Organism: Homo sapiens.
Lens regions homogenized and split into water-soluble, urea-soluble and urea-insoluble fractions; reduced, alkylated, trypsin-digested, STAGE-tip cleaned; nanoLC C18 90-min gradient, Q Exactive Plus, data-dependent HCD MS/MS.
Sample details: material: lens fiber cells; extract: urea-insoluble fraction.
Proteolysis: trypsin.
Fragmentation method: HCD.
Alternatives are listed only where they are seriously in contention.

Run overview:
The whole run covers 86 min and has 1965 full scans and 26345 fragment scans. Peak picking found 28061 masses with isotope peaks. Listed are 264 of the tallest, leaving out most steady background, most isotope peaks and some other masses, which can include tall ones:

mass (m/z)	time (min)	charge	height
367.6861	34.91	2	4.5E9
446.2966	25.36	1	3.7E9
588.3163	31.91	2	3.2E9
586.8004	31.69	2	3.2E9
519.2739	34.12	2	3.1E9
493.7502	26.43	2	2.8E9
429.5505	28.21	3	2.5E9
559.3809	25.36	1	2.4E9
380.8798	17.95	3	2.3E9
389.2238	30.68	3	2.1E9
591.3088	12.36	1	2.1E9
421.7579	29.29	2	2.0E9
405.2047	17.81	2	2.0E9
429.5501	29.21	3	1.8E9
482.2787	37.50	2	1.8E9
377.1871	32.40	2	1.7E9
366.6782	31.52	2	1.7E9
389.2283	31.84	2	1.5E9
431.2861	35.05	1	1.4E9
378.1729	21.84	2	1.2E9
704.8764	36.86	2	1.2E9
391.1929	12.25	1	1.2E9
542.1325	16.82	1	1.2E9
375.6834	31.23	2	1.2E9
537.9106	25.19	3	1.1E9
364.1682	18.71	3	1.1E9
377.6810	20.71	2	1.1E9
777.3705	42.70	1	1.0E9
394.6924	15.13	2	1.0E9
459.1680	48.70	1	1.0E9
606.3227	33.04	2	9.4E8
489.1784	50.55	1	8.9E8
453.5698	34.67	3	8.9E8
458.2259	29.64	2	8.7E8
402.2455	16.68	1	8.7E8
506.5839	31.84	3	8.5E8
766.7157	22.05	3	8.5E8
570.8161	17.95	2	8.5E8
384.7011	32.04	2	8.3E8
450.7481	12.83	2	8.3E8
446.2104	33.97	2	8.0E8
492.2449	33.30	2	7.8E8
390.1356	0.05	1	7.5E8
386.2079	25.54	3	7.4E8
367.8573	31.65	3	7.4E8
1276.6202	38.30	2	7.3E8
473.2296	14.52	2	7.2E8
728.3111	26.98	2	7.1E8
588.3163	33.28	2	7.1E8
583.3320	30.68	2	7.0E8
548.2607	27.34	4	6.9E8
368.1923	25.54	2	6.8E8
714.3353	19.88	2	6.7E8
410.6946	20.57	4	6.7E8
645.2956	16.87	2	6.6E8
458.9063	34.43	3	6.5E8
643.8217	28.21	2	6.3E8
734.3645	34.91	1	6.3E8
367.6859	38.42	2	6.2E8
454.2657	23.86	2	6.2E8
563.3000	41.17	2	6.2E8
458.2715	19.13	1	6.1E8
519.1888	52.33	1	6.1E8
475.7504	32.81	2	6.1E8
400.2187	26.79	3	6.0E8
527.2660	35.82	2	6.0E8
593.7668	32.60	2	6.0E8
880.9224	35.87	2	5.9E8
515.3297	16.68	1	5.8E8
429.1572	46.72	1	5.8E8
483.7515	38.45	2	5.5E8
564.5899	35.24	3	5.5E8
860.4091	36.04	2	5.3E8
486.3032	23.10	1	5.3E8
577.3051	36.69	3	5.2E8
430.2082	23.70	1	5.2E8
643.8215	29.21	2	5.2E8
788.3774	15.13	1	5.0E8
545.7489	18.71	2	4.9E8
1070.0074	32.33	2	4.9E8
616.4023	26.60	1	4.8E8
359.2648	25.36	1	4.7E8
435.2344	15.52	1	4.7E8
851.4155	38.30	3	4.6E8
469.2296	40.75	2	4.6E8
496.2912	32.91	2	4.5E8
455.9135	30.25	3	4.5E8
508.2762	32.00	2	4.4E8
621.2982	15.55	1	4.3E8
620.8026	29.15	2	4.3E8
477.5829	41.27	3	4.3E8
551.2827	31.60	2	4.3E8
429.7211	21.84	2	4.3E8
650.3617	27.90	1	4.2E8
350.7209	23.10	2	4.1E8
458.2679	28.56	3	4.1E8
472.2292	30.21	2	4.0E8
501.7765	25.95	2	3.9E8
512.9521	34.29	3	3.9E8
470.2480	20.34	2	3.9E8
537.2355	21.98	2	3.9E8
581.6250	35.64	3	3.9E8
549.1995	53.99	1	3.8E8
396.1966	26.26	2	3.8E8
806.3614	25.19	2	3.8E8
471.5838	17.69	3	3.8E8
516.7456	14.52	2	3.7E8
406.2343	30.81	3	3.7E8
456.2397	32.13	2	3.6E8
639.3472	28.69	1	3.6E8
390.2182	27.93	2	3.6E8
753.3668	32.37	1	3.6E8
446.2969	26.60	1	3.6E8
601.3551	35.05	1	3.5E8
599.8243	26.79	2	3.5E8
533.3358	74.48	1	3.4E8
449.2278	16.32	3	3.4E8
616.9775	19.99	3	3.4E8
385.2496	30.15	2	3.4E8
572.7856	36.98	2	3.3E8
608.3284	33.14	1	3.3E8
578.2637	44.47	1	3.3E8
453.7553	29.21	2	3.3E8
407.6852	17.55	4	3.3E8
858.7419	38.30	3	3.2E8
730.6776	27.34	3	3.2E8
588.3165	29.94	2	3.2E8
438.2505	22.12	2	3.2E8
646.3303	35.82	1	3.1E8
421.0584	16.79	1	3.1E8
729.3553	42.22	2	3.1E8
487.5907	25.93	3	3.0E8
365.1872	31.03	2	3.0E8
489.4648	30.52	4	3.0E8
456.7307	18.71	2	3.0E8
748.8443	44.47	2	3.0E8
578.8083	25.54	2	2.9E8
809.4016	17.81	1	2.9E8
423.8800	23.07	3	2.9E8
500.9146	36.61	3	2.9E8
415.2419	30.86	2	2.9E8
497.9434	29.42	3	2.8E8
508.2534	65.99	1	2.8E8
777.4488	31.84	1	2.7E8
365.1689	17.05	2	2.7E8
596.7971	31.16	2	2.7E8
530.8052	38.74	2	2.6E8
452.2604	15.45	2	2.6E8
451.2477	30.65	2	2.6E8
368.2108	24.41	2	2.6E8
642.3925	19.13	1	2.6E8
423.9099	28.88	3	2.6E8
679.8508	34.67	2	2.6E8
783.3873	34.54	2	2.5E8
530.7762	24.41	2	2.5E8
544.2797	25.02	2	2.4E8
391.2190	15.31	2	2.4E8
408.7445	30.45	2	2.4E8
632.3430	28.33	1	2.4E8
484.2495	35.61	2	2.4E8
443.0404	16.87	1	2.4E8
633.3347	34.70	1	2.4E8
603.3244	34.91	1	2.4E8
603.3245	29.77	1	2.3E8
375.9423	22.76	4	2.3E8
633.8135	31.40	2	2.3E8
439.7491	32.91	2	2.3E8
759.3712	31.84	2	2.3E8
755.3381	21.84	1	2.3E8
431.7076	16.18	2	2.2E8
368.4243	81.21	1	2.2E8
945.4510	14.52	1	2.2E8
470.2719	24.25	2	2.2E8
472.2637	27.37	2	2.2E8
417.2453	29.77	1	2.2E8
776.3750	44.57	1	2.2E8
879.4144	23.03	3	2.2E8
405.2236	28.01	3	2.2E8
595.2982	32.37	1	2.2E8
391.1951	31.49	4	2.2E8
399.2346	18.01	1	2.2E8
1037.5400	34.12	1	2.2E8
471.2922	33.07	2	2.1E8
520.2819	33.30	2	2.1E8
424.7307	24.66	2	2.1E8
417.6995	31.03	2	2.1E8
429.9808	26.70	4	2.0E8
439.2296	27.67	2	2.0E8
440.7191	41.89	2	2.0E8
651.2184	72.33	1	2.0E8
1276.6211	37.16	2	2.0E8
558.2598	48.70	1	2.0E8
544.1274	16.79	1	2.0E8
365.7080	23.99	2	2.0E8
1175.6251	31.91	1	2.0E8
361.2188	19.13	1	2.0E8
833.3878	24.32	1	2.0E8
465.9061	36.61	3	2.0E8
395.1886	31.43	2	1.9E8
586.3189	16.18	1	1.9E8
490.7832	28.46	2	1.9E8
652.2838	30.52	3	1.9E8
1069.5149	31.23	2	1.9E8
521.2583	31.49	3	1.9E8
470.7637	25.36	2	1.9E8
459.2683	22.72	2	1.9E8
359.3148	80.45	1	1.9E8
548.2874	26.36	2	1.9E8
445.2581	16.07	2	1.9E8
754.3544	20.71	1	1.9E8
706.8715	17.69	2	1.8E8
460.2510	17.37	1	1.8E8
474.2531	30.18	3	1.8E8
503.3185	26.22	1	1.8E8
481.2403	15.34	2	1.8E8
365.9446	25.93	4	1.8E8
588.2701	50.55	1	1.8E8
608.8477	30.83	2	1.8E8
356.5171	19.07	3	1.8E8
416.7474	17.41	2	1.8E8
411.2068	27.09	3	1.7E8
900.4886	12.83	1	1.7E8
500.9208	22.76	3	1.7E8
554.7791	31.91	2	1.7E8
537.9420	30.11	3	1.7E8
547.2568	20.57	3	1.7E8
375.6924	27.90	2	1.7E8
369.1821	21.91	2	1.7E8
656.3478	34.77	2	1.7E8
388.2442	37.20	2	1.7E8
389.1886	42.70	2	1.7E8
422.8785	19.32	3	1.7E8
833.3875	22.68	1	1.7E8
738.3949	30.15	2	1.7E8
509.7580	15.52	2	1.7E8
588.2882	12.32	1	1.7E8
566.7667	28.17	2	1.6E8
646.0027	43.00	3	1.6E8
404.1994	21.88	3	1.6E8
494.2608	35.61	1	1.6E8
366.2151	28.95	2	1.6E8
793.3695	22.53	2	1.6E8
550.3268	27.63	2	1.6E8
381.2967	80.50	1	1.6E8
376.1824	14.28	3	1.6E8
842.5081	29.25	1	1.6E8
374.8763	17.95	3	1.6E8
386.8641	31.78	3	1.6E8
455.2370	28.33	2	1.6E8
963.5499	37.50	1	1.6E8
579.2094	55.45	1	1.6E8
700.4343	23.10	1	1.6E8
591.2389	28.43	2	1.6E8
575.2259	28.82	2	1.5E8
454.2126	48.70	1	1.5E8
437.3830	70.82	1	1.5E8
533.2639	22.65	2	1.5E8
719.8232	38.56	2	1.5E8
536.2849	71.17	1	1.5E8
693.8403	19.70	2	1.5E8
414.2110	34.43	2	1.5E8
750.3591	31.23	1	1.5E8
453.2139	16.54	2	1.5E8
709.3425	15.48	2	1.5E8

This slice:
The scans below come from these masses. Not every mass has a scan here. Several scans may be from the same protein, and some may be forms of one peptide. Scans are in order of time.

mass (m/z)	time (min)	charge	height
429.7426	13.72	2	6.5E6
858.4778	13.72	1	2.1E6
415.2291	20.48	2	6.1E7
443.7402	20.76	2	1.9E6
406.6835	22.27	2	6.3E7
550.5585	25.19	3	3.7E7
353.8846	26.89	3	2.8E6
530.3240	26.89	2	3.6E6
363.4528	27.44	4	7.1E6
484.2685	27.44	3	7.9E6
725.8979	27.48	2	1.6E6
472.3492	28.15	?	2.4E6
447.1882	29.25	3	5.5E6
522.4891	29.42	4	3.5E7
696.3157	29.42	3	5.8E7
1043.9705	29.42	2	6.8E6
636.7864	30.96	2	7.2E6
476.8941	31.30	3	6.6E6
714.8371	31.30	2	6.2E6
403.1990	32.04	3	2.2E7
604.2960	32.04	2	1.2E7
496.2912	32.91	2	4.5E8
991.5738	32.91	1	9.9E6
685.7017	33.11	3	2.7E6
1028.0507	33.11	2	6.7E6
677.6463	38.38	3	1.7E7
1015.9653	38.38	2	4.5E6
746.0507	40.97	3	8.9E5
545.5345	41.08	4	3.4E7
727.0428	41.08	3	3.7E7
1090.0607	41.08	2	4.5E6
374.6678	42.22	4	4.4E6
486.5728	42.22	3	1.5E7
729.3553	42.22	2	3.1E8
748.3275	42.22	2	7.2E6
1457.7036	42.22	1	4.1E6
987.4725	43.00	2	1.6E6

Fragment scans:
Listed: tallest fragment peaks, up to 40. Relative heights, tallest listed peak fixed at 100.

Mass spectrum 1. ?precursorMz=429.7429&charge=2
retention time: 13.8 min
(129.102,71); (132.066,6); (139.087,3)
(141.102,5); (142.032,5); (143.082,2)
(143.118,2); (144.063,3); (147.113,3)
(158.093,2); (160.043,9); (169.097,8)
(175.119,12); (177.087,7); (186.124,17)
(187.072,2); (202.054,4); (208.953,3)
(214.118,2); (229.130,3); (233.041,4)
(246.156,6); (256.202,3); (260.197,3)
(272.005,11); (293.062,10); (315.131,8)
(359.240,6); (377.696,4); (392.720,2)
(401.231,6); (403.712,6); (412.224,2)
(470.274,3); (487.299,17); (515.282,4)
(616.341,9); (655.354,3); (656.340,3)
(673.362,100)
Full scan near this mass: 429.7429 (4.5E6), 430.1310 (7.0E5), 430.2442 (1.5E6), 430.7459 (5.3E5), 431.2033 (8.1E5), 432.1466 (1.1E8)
Ions assigned: 158.093 [y1-NH3+], 169.097 [b2-NH3+], 175.119 [y1+], 186.124 [b2+], 187.072 [internal GE], 229.130 [y2-NH3+], 246.156 [y2+], 315.131 [internal GEQ], 359.240 [y3+], 392.720 [y7-NH3++], 401.231 [y7++], 470.274 [y4-NH3+], 487.299 [y4+], 616.341 [y5+], 655.354 [y6-H2O+], 656.340 [y6-NH3+], 673.362 [y6+]
Best hit: GKGEQIAR, confident
From: Ras-related protein Rab-10 (RAB10, P61026)

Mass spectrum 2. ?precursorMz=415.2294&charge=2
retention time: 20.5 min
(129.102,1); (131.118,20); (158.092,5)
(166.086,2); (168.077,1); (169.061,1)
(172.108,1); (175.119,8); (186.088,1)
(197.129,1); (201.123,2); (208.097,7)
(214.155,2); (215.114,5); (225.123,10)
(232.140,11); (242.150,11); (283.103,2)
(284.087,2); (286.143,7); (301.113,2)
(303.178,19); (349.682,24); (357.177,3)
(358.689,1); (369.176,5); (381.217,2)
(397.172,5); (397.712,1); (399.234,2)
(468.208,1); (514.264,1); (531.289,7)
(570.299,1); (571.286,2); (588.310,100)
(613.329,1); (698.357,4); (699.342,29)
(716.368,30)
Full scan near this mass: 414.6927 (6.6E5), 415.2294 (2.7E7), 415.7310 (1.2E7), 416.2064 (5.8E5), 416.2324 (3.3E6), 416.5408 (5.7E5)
Ions assigned: 158.092 [y1-NH3+], 175.119 [y1+], 186.088 [internal QG], 214.155 [a2+], 215.114 [y2-NH3+], 225.123 [b2-NH3+], 232.140 [y2+], 242.150 [b2+], 286.143 [y6-NH3++], 301.113 [internal QGD], 303.178 [y3+], 349.682 [y7-H2O++], 357.177 [internal GDLA], 358.689 [y7++], 397.172 [b4-NH3+], 399.234 [y4-NH3+], 514.264 [y5-NH3+], 531.289 [y5+], 570.299 [y6-H2O+], 571.286 [y6-NH3+], 588.310 [y6+], 698.357 [y7-H2O+], 699.342 [y7-NH3+], 716.368 [y7+]
Best hit: IQGDLAGR, confident
From: Junctional adhesion molecule C (JAM3, Q9BX67)

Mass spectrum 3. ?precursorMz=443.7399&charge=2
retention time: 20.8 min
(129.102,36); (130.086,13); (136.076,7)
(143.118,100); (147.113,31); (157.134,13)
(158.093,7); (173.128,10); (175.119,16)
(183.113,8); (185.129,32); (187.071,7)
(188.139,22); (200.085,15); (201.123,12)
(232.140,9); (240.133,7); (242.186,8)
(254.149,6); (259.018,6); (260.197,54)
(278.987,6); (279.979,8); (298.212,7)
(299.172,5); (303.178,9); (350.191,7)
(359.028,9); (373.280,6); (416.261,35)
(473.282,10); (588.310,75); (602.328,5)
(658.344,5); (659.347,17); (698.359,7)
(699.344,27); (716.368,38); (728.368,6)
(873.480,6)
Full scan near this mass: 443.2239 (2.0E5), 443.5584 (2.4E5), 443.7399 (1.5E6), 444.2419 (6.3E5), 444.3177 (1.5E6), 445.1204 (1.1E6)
Against scan 2, this peptide measures about 57.02 Da heavier. Recurring here: scan 2's y1+, y2+, y3+, y6+ and y7+. Shifted by that mass: that scan's b2+ to 299.172.
Ions assigned: 143.118 [a1+], 157.134 [internal LA-CO], 158.093 [y1-NH3+], 175.119 [y1+], 185.129 [internal LA], 232.140 [y2+], 299.172 [b2+], 303.178 [y3+], 416.261 [y4+], 588.310 [y6+], 698.359 [y7-H2O+], 699.344 [y7-NH3+], 716.368 [y7+]
Best hit: [Carbamidomethyl]-IQGDLAGR, probable
From: Junctional adhesion molecule C (JAM3, Q9BX67)

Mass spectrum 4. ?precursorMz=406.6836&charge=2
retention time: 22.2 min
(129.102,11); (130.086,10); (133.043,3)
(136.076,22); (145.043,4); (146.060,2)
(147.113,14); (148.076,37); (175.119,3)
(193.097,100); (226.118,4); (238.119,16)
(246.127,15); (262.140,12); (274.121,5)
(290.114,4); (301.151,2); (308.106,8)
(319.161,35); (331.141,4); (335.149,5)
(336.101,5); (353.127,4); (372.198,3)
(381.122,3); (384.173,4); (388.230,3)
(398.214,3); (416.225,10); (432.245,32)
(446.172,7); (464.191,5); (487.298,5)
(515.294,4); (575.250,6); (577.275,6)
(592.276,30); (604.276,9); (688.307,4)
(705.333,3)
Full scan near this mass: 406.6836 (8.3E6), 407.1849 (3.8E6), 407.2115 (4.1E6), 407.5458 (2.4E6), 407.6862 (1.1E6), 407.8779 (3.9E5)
Ions assigned: no ion series assigned
Best hit: not identified

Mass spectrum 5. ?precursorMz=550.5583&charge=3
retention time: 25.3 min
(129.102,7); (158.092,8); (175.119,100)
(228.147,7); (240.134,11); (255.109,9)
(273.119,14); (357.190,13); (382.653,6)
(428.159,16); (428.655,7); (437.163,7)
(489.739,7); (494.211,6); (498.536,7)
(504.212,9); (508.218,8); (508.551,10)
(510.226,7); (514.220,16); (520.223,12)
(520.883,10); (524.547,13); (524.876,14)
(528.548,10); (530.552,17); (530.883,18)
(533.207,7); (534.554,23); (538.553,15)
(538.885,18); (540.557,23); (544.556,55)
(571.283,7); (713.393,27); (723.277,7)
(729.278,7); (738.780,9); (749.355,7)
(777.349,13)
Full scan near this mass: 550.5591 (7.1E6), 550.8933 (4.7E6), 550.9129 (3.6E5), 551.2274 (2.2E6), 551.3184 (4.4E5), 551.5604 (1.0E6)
Ions assigned: 158.092 [y1-NH3+], 175.119 [y1+], 228.147 [b2+], 357.190 [b3+], 428.159 [y7-H2O++], 428.655 [y7-NH3++], 437.163 [y7++], 494.211 [y4-H2O+], 544.556 [precursor-H2O+++], 729.278 [b13-H2O++], 738.780 [y13-NH3++], 749.355 [a7+], 777.349 [b7+]
Best hit: RAEFSGEC[Carbamidomethyl]SNLADR + a calcium ion in place of two protons (+37.947 Da) (site open), unlikely
From: Beta-crystallin B1 (CRYBB1, P53674), if the peptide is right

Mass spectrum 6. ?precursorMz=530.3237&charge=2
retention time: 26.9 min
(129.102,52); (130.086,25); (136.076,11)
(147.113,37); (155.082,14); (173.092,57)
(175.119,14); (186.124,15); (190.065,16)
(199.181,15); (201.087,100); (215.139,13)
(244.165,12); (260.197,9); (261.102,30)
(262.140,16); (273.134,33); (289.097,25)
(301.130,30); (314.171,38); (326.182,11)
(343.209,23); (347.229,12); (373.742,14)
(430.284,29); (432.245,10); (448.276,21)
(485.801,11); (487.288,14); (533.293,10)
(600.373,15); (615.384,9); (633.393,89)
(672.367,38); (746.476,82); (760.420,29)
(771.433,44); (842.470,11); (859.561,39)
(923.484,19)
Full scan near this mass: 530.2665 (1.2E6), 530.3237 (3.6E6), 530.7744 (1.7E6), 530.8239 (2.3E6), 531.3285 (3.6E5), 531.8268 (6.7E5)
Ions assigned: 129.102 [y1-H2O+], 130.086 [y1-NH3+], 147.113 [y1+], 173.092 [a2+], 186.124 [internal GK], 201.087 [b2+], 260.197 [y2+], 314.171 [b3+], 347.229 [y3+], 373.742 [y7++], 430.284 [y8++], 448.276 [y4+], 485.801 [y9-H2O++], 615.384 [y6-H2O+], 633.393 [y6+], 746.476 [y7+], 859.561 [y8+]
Best hit: AEILGKTSLK, confident
From: Junctional adhesion molecule C (JAM3, Q9BX67)

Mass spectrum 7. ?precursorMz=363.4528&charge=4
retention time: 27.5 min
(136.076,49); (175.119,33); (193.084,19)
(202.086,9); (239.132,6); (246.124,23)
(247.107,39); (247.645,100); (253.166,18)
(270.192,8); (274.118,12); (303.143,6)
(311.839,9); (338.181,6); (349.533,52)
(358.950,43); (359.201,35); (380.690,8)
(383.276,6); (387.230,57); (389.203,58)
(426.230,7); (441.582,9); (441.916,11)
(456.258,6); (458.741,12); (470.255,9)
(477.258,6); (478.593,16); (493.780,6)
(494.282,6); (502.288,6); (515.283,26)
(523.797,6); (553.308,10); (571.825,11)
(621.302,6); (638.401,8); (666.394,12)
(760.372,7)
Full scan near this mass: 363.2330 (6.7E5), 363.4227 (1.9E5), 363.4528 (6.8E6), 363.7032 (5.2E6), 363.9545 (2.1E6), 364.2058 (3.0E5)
Ions assigned: 136.076 [imm(Y)], 175.119 [y1+], 239.132 [y3-NH3++], 247.645 [y3++], 270.192 [internal LR], 274.118 [b2-H2O+], 311.839 [y7+++], 349.533 [y8+++], 358.950 [precursor-H2O++++], 359.201 [precursor-H2O++++ M+1], 380.690 [y6-NH3++], 383.276 [internal LLR], 387.230 [y9+++], 389.203 [y6++], 426.230 [b10+++], 441.582 [y10+++], 441.916 [y10+++ M+1], 458.741 [y7-NH3++], 470.255 [b8-H2O++], 477.258 [y3-NH3+], 494.282 [y3+], 515.283 [y8-NH3++], 523.797 [y8++], 571.825 [y9-NH3++], 760.372 [y6-NH3+]
Best hit: QYLLRPGEYRR, confident
From: Gamma-crystallin B (CRYGB, P07316)

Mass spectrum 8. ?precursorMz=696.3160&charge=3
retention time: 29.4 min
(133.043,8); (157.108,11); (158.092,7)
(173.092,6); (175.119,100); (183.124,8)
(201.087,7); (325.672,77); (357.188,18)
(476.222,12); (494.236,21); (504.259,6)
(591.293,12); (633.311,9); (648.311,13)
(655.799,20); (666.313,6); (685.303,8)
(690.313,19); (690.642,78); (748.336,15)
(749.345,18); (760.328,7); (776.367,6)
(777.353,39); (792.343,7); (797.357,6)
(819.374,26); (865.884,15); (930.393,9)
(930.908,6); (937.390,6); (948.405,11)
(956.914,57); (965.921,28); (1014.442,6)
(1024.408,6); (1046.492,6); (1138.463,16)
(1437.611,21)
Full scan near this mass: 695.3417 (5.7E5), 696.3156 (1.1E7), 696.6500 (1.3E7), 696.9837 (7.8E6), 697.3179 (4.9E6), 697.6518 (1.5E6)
Ions assigned: 133.043 [imm(C(cam))], 157.108 [y1-H2O+], 158.092 [y1-NH3+], 173.092 [internal AE-CO], 175.119 [y1+], 201.087 [internal AE], 325.672 [y5++], 357.188 [b3+], 476.222 [y4-H2O+], 494.236 [y4+], 504.259 [b4+], 591.293 [b5+], 633.311 [y5-NH3+], 648.311 [b6+], 655.799 [y11++], 690.313 [precursor-H2O+++], 690.642 [precursor-NH3+++], 748.336 [y6-NH3+], 760.328 [b7-NH3+], 777.353 [b7+], 792.343 [y14++], 797.357 [b14++], 819.374 [y7-NH3+], 865.884 [y15++], 930.393 [y16++], 937.390 [b8+], 948.405 [b17-NH3++], 956.914 [b17++], 965.921 [y17++], 1024.408 [b9+], 1046.492 [y9-NH3+], 1138.463 [b10+], 1437.611 [b13+]
Best hit: RAEFSGEC[Carbamidomethyl]SNLADRGFDR, confident
From: Beta-crystallin B1 (CRYBB1, P53674)

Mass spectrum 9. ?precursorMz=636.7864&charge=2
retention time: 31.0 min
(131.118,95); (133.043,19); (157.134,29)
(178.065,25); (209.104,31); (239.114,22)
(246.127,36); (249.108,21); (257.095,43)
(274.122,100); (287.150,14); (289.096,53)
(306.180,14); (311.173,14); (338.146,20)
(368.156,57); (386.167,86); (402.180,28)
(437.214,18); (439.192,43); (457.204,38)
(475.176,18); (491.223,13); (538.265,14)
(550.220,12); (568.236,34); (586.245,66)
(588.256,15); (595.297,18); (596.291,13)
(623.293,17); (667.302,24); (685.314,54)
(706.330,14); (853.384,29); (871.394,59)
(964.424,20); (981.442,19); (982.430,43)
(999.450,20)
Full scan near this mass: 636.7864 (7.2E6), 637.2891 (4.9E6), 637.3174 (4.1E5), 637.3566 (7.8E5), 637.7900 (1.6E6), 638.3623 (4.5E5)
Ions assigned: 133.043 [imm(C(cam))], 209.104 [internal AH], 239.114 [internal HT], 246.127 [a2+], 249.108 [y2+], 274.122 [b2+], 289.096 [internal C[Carbamidomethyl]Q], 338.146 [internal EAH], 368.156 [y3-H2O+], 386.167 [y3+], 402.180 [b3+], 437.214 [internal VEAH], 439.192 [y4-H2O+], 457.204 [y4+], 475.176 [internal C[Carbamidomethyl]QW], 491.223 [y8-H2O++], 568.236 [y5-H2O+], 586.245 [y5+], 588.256 [b4+], 667.302 [y6-H2O+], 685.314 [y6+], 853.384 [y7-H2O+], 871.394 [y7+], 981.442 [y8-H2O+], 982.430 [y8-NH3+], 999.450 [y8+]
Best hit: LC[Carbamidomethyl]QWVEAHTE, confident
From: Phosphatidylinositol 4-phosphate 5-kinase-like protein 1 (PIP5KL1, Q5T9C9)

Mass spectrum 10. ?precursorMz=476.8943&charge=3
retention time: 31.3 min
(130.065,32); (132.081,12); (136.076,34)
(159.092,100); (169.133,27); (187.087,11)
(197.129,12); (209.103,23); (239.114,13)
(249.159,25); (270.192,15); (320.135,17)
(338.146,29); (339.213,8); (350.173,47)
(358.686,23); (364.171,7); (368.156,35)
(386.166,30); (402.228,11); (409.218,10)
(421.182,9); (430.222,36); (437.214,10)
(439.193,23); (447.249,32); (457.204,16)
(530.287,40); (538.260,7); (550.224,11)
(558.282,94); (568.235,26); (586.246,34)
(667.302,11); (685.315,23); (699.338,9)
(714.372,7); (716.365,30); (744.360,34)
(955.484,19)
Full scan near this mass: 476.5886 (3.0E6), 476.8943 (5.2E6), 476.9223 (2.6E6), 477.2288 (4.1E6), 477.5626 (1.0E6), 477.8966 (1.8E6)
Compared with scan 9, the neutral mass is about 156.10 Da heavier. The peaks in common include scan 9's y3+, y4+, y5+ and y6+. Moved by the same mass: scan 9's b2+ to 430.222 (b3+ here), b3+ to 558.282 (b4+ here), b4+ to 744.360 (b5+ here).
Ions assigned: 159.092 [imm(W)], 209.103 [internal AH], 239.114 [internal HT], 270.192 [b2+], 320.135 [internal EAH-H2O], 338.146 [internal EAH], 364.171 [b5-NH3++], 368.156 [y3-H2O+], 386.166 [y3+], 402.228 [a3+], 430.222 [b3+], 437.214 [internal VEAH], 439.193 [y4-H2O+], 457.204 [y4+], 530.287 [a4+], 558.282 [b4+], 568.235 [y5-H2O+], 586.246 [y5+], 667.302 [y6-H2O+], 685.315 [y6+], 716.365 [a5+], 744.360 [b5+]
Best hit: RLC[Carbamidomethyl]QWVEAHTE, confident
From: Phosphatidylinositol 4-phosphate 5-kinase-like protein 1 (PIP5KL1, Q5T9C9)

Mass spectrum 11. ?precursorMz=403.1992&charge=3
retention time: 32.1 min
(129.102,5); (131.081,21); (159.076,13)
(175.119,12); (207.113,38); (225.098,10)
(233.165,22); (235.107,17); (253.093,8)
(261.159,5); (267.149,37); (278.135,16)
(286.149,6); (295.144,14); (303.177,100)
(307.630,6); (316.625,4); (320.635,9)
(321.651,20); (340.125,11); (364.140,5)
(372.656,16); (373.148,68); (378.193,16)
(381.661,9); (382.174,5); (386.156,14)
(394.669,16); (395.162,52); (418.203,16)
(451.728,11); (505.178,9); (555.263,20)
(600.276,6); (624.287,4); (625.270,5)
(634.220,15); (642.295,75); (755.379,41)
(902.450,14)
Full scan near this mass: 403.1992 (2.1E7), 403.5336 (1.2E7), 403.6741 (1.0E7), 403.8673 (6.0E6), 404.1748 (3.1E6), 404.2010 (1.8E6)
Ions assigned: 131.081 [a2+], 159.076 [b2+], 175.119 [y1+], 207.113 [internal SF-CO], 225.098 [internal SH], 233.165 [internal FL-CO], 235.107 [internal SF], 253.093 [internal HD], 261.159 [internal FL], 267.149 [internal FF-CO], 278.135 [y4++], 286.149 [y2-NH3+], 295.144 [internal FF], 303.177 [y2+], 321.651 [y5++], 340.125 [internal SHD], 378.193 [y6++], 382.174 [internal SFF], 418.203 [y3+], 451.728 [y7++], 555.263 [y4+], 624.287 [y5-H2O+], 625.270 [y5-NH3+], 642.295 [y5+], 755.379 [y6+], 902.450 [y7+]
Best hit: ASFFLSHDQR, confident
From: Phosphatidylinositol 4-phosphate 5-kinase-like protein 1 (PIP5KL1, Q5T9C9)

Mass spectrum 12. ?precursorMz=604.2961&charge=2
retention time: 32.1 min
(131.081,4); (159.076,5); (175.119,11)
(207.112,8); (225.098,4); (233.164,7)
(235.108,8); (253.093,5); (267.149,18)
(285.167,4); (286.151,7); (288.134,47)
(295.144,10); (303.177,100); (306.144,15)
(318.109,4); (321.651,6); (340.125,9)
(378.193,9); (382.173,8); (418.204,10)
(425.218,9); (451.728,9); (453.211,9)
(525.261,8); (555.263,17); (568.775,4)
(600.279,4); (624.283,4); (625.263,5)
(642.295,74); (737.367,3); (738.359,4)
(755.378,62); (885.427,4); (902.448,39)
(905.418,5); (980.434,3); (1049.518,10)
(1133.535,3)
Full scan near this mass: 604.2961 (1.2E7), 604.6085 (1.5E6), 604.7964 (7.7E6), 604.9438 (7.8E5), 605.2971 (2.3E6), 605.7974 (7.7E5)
Same neutral mass as scan 11, in a different charge state and at about the same time. The peaks in common include that scan's y3+, y4+, y5+, y5++, y6+, y6++, y7+ and y7++.
Ions assigned: 131.081 [a2+], 159.076 [b2+], 175.119 [y1+], 207.112 [internal SF-CO], 225.098 [internal SH], 235.108 [internal SF], 253.093 [internal HD], 267.149 [internal FF-CO], 285.167 [y2-H2O+], 286.151 [y2-NH3+], 288.134 [b3-H2O+], 295.144 [internal FF], 303.177 [y2+], 306.144 [b3+], 321.651 [y5++], 340.125 [internal SHD], 378.193 [y6++], 382.173 [internal SFF], 418.204 [y3+], 425.218 [a4+], 451.728 [y7++], 453.211 [b4+], 525.261 [y8++], 555.263 [y4+], 568.775 [y9++], 624.283 [y5-H2O+], 625.263 [y5-NH3+], 642.295 [y5+], 737.367 [y6-H2O+], 738.359 [y6-NH3+], 755.378 [y6+], 885.427 [y7-NH3+], 902.448 [y7+], 905.418 [b8+], 1049.518 [y8+]
Best hit: ASFFLSHDQR, confident
From: Phosphatidylinositol 4-phosphate 5-kinase-like protein 1 (PIP5KL1, Q5T9C9)

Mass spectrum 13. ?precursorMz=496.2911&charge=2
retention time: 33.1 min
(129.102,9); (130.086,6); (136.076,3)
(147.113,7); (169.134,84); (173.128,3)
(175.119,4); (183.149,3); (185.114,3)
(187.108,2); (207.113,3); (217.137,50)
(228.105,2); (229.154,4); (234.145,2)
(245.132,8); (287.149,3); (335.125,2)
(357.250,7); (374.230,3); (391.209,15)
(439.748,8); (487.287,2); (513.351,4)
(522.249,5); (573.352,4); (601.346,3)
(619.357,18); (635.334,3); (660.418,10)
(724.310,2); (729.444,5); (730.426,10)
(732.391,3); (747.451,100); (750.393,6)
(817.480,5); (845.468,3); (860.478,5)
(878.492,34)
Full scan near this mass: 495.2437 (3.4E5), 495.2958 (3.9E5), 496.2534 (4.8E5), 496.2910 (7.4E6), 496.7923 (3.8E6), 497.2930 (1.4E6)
Ions assigned: 129.102 [y1-H2O+], 130.086 [y1-NH3+], 147.113 [y1+], 217.137 [a2+], 245.132 [b2+], 357.250 [y3+], 374.230 [y6++], 391.209 [internal SFR], 439.748 [y7++], 487.287 [precursor-H2O++], 513.351 [y4+], 522.249 [internal MSFR], 635.334 [b5+], 660.418 [y5+], 729.444 [y6-H2O+], 730.426 [y6-NH3+], 732.391 [b6+], 747.451 [y6+], 817.480 [a7+], 845.468 [b7+], 860.478 [y7-H2O+], 878.492 [y7+]
Best hit: LMSFRPIK, confident
From: Beta-crystallin B1 (CRYBB1, P53674)

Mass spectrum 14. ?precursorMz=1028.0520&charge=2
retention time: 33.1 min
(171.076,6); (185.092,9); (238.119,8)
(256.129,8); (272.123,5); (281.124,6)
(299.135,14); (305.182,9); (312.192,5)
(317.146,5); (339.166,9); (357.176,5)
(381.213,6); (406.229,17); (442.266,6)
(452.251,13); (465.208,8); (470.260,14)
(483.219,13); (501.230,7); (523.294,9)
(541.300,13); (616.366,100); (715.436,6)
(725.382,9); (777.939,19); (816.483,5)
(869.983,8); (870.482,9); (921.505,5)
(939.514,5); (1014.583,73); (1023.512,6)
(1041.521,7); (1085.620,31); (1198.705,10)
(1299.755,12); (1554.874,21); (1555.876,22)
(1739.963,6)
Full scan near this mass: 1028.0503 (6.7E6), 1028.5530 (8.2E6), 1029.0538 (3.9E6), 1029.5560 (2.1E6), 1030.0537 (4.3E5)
Ions assigned: 185.092 [internal SP], 238.119 [internal PGT-H2O], 256.129 [internal PGT], 272.123 [internal SPS], 299.135 [b4-H2O+], 305.182 [y3+], 312.192 [internal PIT], 317.146 [b4+], 339.166 [internal PSPG], 357.176 [internal PGTT], 406.229 [y4+], 470.260 [internal PGTTL], 483.219 [b6-H2O+], 501.230 [b6+], 541.300 [internal PGTTLA], 616.366 [y6+], 715.436 [y7+], 777.939 [y16++], 816.483 [y8+], 869.983 [y18++], 870.482 [y18++ M+1], 1014.583 [y10+], 1023.512 [b12-H2O+], 1041.521 [b12+], 1085.620 [y11+], 1198.705 [y12+], 1299.755 [y13+], 1554.874 [y16+], 1555.876 [y16+ M+1]
Best hit: AGTSPSPGTTLAPTTVPITSAK, confident
From: Beta-crystallin B1 (CRYBB1, P53674)

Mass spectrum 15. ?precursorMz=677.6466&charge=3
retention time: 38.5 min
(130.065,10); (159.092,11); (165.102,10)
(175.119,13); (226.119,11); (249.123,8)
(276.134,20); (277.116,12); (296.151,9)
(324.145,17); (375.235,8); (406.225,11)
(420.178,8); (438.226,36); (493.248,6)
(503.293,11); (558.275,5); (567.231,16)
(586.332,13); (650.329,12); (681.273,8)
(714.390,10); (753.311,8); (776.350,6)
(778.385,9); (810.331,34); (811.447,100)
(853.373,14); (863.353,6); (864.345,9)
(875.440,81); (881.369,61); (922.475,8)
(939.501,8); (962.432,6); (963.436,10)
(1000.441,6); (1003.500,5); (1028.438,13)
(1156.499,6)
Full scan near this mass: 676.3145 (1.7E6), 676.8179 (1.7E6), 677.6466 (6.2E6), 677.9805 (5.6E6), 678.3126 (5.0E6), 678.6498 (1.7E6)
Ions assigned: 159.092 [imm(W)], 175.119 [y1+], 226.119 [internal QP], 276.134 [internal FQ], 296.151 [a2+], 324.145 [b2+], 375.235 [y3+], 406.225 [y7-CH4SO++], 420.178 [b3-H2O+], 438.226 [y7++], 493.248 [y8-H2O++], 503.293 [y4+], 567.231 [b4+], 586.332 [y5-CH4SO+], 650.329 [y5+], 714.390 [y6-CH4SO+], 753.311 [b5+], 778.385 [y6+], 810.331 [b6+], 811.447 [y7-CH4SO+], 853.373 [a7+], 863.353 [b7-H2O+], 864.345 [b7-NH3+], 875.440 [y7+], 881.369 [b7+], 939.501 [y8-CH4SO+], 1000.441 [a8+], 1003.500 [y8+], 1028.438 [b8+], 1156.499 [b9+]
Best hit: HWNEWGAFQPQM[Oxidation]QSLR, confident
From: Beta-crystallin B1 (CRYBB1, P53674)

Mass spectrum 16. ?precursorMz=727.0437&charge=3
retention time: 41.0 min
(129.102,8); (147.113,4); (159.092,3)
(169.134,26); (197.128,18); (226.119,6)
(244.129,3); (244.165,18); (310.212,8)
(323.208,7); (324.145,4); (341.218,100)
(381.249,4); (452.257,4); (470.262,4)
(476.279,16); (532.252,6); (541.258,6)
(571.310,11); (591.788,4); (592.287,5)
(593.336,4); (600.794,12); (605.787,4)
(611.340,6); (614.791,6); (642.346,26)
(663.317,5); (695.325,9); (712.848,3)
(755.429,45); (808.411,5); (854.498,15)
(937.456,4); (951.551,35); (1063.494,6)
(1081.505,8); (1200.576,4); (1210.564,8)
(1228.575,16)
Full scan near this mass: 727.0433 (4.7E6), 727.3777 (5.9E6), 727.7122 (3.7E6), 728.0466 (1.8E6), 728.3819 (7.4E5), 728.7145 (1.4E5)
Ions assigned: 129.102 [y1-H2O+], 147.113 [y1+], 159.092 [imm(W)], 169.134 [internal PV-CO], 197.128 [internal PV], 226.119 [b2-H2O+], 244.129 [b2+], 244.165 [y2+], 310.212 [internal PVL], 323.208 [y3-H2O+], 324.145 [internal WH], 341.218 [y3+], 381.249 [internal PVLA], 470.262 [y4+], 476.279 [y9++], 532.252 [b9-H2O++], 541.258 [b9++], 571.310 [y5+], 605.787 [b10-H2O++], 611.340 [internal PVLATE], 614.791 [b10++], 642.346 [y6+], 663.317 [b11++], 695.325 [b5+], 712.848 [b12++], 755.429 [y7+], 808.411 [b6+], 854.498 [y8+], 937.456 [b7+], 951.551 [y9+], 1063.494 [b9-H2O+], 1081.505 [b9+], 1200.576 [a10+], 1210.564 [b10-H2O+], 1228.575 [b10+]
Best hit: DKQWHLEGSFPVLATEPPK, confident
From: Beta-crystallin B1 (CRYBB1, P53674)

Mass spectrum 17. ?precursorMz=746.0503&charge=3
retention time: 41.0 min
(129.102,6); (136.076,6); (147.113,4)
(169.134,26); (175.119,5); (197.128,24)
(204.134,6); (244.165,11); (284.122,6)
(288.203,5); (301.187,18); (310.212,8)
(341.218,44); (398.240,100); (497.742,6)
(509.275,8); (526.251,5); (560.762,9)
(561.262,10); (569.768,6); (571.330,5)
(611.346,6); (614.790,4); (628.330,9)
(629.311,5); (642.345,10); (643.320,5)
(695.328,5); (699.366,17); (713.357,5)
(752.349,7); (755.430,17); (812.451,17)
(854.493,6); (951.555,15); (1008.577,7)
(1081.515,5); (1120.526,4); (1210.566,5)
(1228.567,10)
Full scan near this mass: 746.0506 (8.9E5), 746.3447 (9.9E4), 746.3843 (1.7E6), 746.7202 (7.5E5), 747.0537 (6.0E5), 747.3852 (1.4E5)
Against scan 16, the neutral mass is about 57.02 Da heavier. The peaks in common include scan 16's b5+, b9+, b10+, b10++, y1+, y2+ and y3+. Moved by the same mass: that scan's y5+ to 628.330, y6+ to 699.366, y7+ to 812.451, y9+ to 1008.577.
Ions assigned: 129.102 [y1-H2O+], 147.113 [y1+], 244.165 [y2+], 310.212 [internal PVL], 341.218 [y3+], 497.742 [b8++], 509.275 [y4-H2O+], 614.790 [b10++], 628.330 [y5+], 695.328 [b5+], 699.366 [y6+], 812.451 [y7+], 1008.577 [y9+], 1081.515 [b9+], 1210.566 [b10-H2O+], 1228.567 [b10+]
Best hit: DKQWHLEGSFPVLATE[Carbamidomethyl]PPK, possible; or [Carbamidomethyl]-DKQWHLEGSFPVLATEPPK, unlikely
The fragments leave the site open.
From: Beta-crystallin B1 (CRYBB1, P53674), if the peptide is right

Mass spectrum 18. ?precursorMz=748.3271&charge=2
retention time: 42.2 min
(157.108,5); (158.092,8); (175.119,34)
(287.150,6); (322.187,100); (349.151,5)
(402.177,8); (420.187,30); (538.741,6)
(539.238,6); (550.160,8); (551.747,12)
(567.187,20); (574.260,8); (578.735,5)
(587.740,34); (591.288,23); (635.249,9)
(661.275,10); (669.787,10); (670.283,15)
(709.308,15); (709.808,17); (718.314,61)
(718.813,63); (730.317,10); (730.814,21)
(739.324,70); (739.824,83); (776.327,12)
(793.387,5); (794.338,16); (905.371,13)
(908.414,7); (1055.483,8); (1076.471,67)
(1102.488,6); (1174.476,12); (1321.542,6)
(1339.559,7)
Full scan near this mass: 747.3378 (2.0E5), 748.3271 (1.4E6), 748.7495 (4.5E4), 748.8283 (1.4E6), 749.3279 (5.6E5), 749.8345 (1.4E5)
Ions assigned: no ion series assigned
Best hit: unassigned

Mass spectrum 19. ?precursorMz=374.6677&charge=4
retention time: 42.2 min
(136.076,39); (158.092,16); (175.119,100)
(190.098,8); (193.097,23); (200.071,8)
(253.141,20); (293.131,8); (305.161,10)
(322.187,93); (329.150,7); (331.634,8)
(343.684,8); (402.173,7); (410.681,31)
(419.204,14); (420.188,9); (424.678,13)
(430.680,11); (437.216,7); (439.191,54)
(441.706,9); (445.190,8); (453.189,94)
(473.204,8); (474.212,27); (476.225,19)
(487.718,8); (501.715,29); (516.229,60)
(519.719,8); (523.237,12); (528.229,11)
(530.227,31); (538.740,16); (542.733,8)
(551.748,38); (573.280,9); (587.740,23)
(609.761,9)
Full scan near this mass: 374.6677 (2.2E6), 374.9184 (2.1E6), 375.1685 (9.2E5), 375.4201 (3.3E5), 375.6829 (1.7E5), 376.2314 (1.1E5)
Ions assigned: 136.076 [imm(Y)], 158.092 [y1-NH3+], 175.119 [y1+], 193.097 [a2+], 305.161 [y2-NH3+], 322.187 [y2+], 419.204 [y3-H2O+], 420.188 [y3-NH3+], 437.216 [y3+], 476.225 [y4-H2O+], 573.280 [y5-H2O+]
Best hit: GYQYLLEPGDFR, carrying a calcium ion in place of two protons (+37.947 Da) at an undetermined site, possible
From: Beta-crystallin B1 (CRYBB1, P53674), if the peptide is right

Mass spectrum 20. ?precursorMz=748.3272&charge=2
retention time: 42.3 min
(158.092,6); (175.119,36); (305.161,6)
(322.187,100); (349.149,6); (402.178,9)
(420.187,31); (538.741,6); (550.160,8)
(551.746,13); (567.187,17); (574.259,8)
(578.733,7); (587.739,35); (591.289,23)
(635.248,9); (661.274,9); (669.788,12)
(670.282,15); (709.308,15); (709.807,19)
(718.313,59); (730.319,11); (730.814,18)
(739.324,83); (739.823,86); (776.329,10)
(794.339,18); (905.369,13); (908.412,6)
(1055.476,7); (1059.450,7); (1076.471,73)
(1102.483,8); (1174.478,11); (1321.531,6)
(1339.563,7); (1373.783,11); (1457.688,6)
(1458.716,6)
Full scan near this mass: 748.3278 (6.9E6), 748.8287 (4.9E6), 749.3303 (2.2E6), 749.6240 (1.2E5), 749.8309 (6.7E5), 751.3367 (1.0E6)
Ions assigned: no ion series assigned
Best hit: unknown

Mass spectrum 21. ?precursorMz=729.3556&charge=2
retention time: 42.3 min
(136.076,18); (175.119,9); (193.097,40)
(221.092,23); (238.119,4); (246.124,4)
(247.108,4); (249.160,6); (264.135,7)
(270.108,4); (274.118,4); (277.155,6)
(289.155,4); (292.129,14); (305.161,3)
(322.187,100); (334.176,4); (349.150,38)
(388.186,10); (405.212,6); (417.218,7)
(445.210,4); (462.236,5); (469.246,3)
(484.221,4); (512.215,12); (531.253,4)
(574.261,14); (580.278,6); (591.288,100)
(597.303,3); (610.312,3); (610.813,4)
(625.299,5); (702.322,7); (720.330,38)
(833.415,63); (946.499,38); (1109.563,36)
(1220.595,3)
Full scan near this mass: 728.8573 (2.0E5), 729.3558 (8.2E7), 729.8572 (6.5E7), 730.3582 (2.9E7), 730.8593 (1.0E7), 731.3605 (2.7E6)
Ions assigned: 136.076 [imm(Y)], 175.119 [y1+], 193.097 [a2+], 221.092 [b2+], 249.160 [internal YL-CO], 264.135 [internal YQ-CO], 270.108 [internal PGD], 277.155 [internal YL], 292.129 [internal YQ], 305.161 [y2-NH3+], 322.187 [y2+], 349.150 [b3+], 405.212 [internal QYL], 484.221 [a4+], 512.215 [b4+], 574.261 [y5-NH3+], 591.288 [y5+], 597.303 [a5+], 610.312 [y10-H2O++], 610.813 [y10-H2O++ M+1], 625.299 [b5+], 702.322 [y6-H2O+], 720.330 [y6+], 833.415 [y7+], 946.499 [y8+], 1109.563 [y9+], 1220.595 [y10-NH3+]
Best hit: GYQYLLEPGDFR, confident
From: Beta-crystallin B1 (CRYBB1, P53674)

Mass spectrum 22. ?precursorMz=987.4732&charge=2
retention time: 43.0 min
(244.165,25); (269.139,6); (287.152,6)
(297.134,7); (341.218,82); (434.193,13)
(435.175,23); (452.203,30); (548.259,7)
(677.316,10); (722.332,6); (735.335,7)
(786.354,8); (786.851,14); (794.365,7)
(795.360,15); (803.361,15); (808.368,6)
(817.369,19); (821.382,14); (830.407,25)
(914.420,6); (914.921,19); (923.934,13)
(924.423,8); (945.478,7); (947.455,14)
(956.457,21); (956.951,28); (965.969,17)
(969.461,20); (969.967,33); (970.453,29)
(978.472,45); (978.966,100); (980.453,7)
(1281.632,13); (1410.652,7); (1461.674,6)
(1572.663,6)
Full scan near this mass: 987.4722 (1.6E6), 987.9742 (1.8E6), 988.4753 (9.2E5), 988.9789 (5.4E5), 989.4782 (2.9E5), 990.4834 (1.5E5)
Ions assigned: 244.165 [y2+], 287.152 [a2+], 297.134 [b2-H2O+], 341.218 [y3+], 434.193 [b3-H2O+], 435.175 [b3-NH3+], 452.203 [b3+], 548.259 [b4-NH3+], 808.368 [b14-H2O++], 817.369 [b14++], 830.407 [y15++], 914.420 [b16++], 978.472 [precursor-H2O++], 978.966 [precursor-NH3++]
Best hit: QWHLEGSFPVLATEPPK, carrying a calcium ion in place of two protons (+37.947 Da) at an undetermined site, possible
From: Beta-crystallin B1 (CRYBB1, P53674), if the peptide is right

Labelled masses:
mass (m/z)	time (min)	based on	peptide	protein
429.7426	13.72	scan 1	GKGEQIAR	RAB10
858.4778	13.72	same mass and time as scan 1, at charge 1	GKGEQIAR	RAB10
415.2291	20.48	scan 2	IQGDLAGR	JAM3
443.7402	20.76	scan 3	[Carbamidomethyl]-IQGDLAGR	JAM3
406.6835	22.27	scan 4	no label	-
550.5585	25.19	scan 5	RAEFSGEC[Carbamidomethyl]SNLADR plus a calcium ion in place of two protons (+37.947 Da), site not determined (only a guess)	CRYBB1, if the peptide is right
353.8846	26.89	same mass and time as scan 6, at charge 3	AEILGKTSLK	JAM3
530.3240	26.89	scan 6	AEILGKTSLK	JAM3
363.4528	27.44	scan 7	QYLLRPGEYRR	CRYGB
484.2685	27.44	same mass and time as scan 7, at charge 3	QYLLRPGEYRR	CRYGB
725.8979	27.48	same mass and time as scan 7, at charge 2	QYLLRPGEYRR	CRYGB
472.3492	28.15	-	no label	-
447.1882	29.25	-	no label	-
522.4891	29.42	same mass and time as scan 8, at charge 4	RAEFSGEC[Carbamidomethyl]SNLADRGFDR	CRYBB1
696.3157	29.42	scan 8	RAEFSGEC[Carbamidomethyl]SNLADRGFDR	CRYBB1
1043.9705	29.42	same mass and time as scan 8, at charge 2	RAEFSGEC[Carbamidomethyl]SNLADRGFDR	CRYBB1
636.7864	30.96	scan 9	LC[Carbamidomethyl]QWVEAHTE	PIP5KL1
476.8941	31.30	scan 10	RLC[Carbamidomethyl]QWVEAHTE	PIP5KL1
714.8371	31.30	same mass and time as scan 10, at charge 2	RLC[Carbamidomethyl]QWVEAHTE	PIP5KL1
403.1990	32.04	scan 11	ASFFLSHDQR	PIP5KL1
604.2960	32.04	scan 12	ASFFLSHDQR	PIP5KL1
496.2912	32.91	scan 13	LMSFRPIK	CRYBB1
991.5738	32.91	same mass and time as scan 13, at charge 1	LMSFRPIK	CRYBB1
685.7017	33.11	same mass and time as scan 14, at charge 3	AGTSPSPGTTLAPTTVPITSAK	CRYBB1
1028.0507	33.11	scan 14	AGTSPSPGTTLAPTTVPITSAK	CRYBB1
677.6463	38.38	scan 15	HWNEWGAFQPQM[Oxidation]QSLR	CRYBB1
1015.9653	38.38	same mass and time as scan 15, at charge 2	HWNEWGAFQPQM[Oxidation]QSLR	CRYBB1
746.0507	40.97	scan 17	DKQWHLEGSFPVLATE[Carbamidomethyl]PPK (uncertain)	CRYBB1, if the peptide is right
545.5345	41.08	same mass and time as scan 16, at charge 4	DKQWHLEGSFPVLATEPPK	CRYBB1
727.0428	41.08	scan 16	DKQWHLEGSFPVLATEPPK	CRYBB1
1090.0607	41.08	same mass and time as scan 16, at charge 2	DKQWHLEGSFPVLATEPPK	CRYBB1
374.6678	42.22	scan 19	GYQYLLEPGDFR + a calcium ion in place of two protons (+37.947 Da) (site open) (only a guess)	CRYBB1, if the peptide is right
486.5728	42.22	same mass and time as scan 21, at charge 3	GYQYLLEPGDFR	CRYBB1
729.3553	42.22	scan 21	GYQYLLEPGDFR	CRYBB1
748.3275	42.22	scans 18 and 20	no label	-
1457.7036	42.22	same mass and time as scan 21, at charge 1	GYQYLLEPGDFR	CRYBB1
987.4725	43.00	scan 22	QWHLEGSFPVLATEPPK with a calcium ion in place of two protons (+37.947 Da); the site is not settled (only a guess)	CRYBB1, if the peptide is right

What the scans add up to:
- Scans 2, 3 and 6: 2 peptides of Junctional adhesion molecule C (JAM3, Q9BX67). These scans cover residues 84-101 of its 310 residues.
- Scans 8, 13, 14, 15, 16 and 21: 6 peptides of Beta-crystallin B1 (CRYBB1, P53674). These scans cover residues 29-50, 73-90, 136-143, 203-230 and 234-252 of its 252 residues. Scans 5, 17, 19 and 22 may belong here too.
- Scans 9, 10, 11 and 12: 3 peptides of Phosphatidylinositol 4-phosphate 5-kinase-like protein 1 (PIP5KL1, Q5T9C9). These scans cover residues 140-149 and 384-394 of its 394 residues.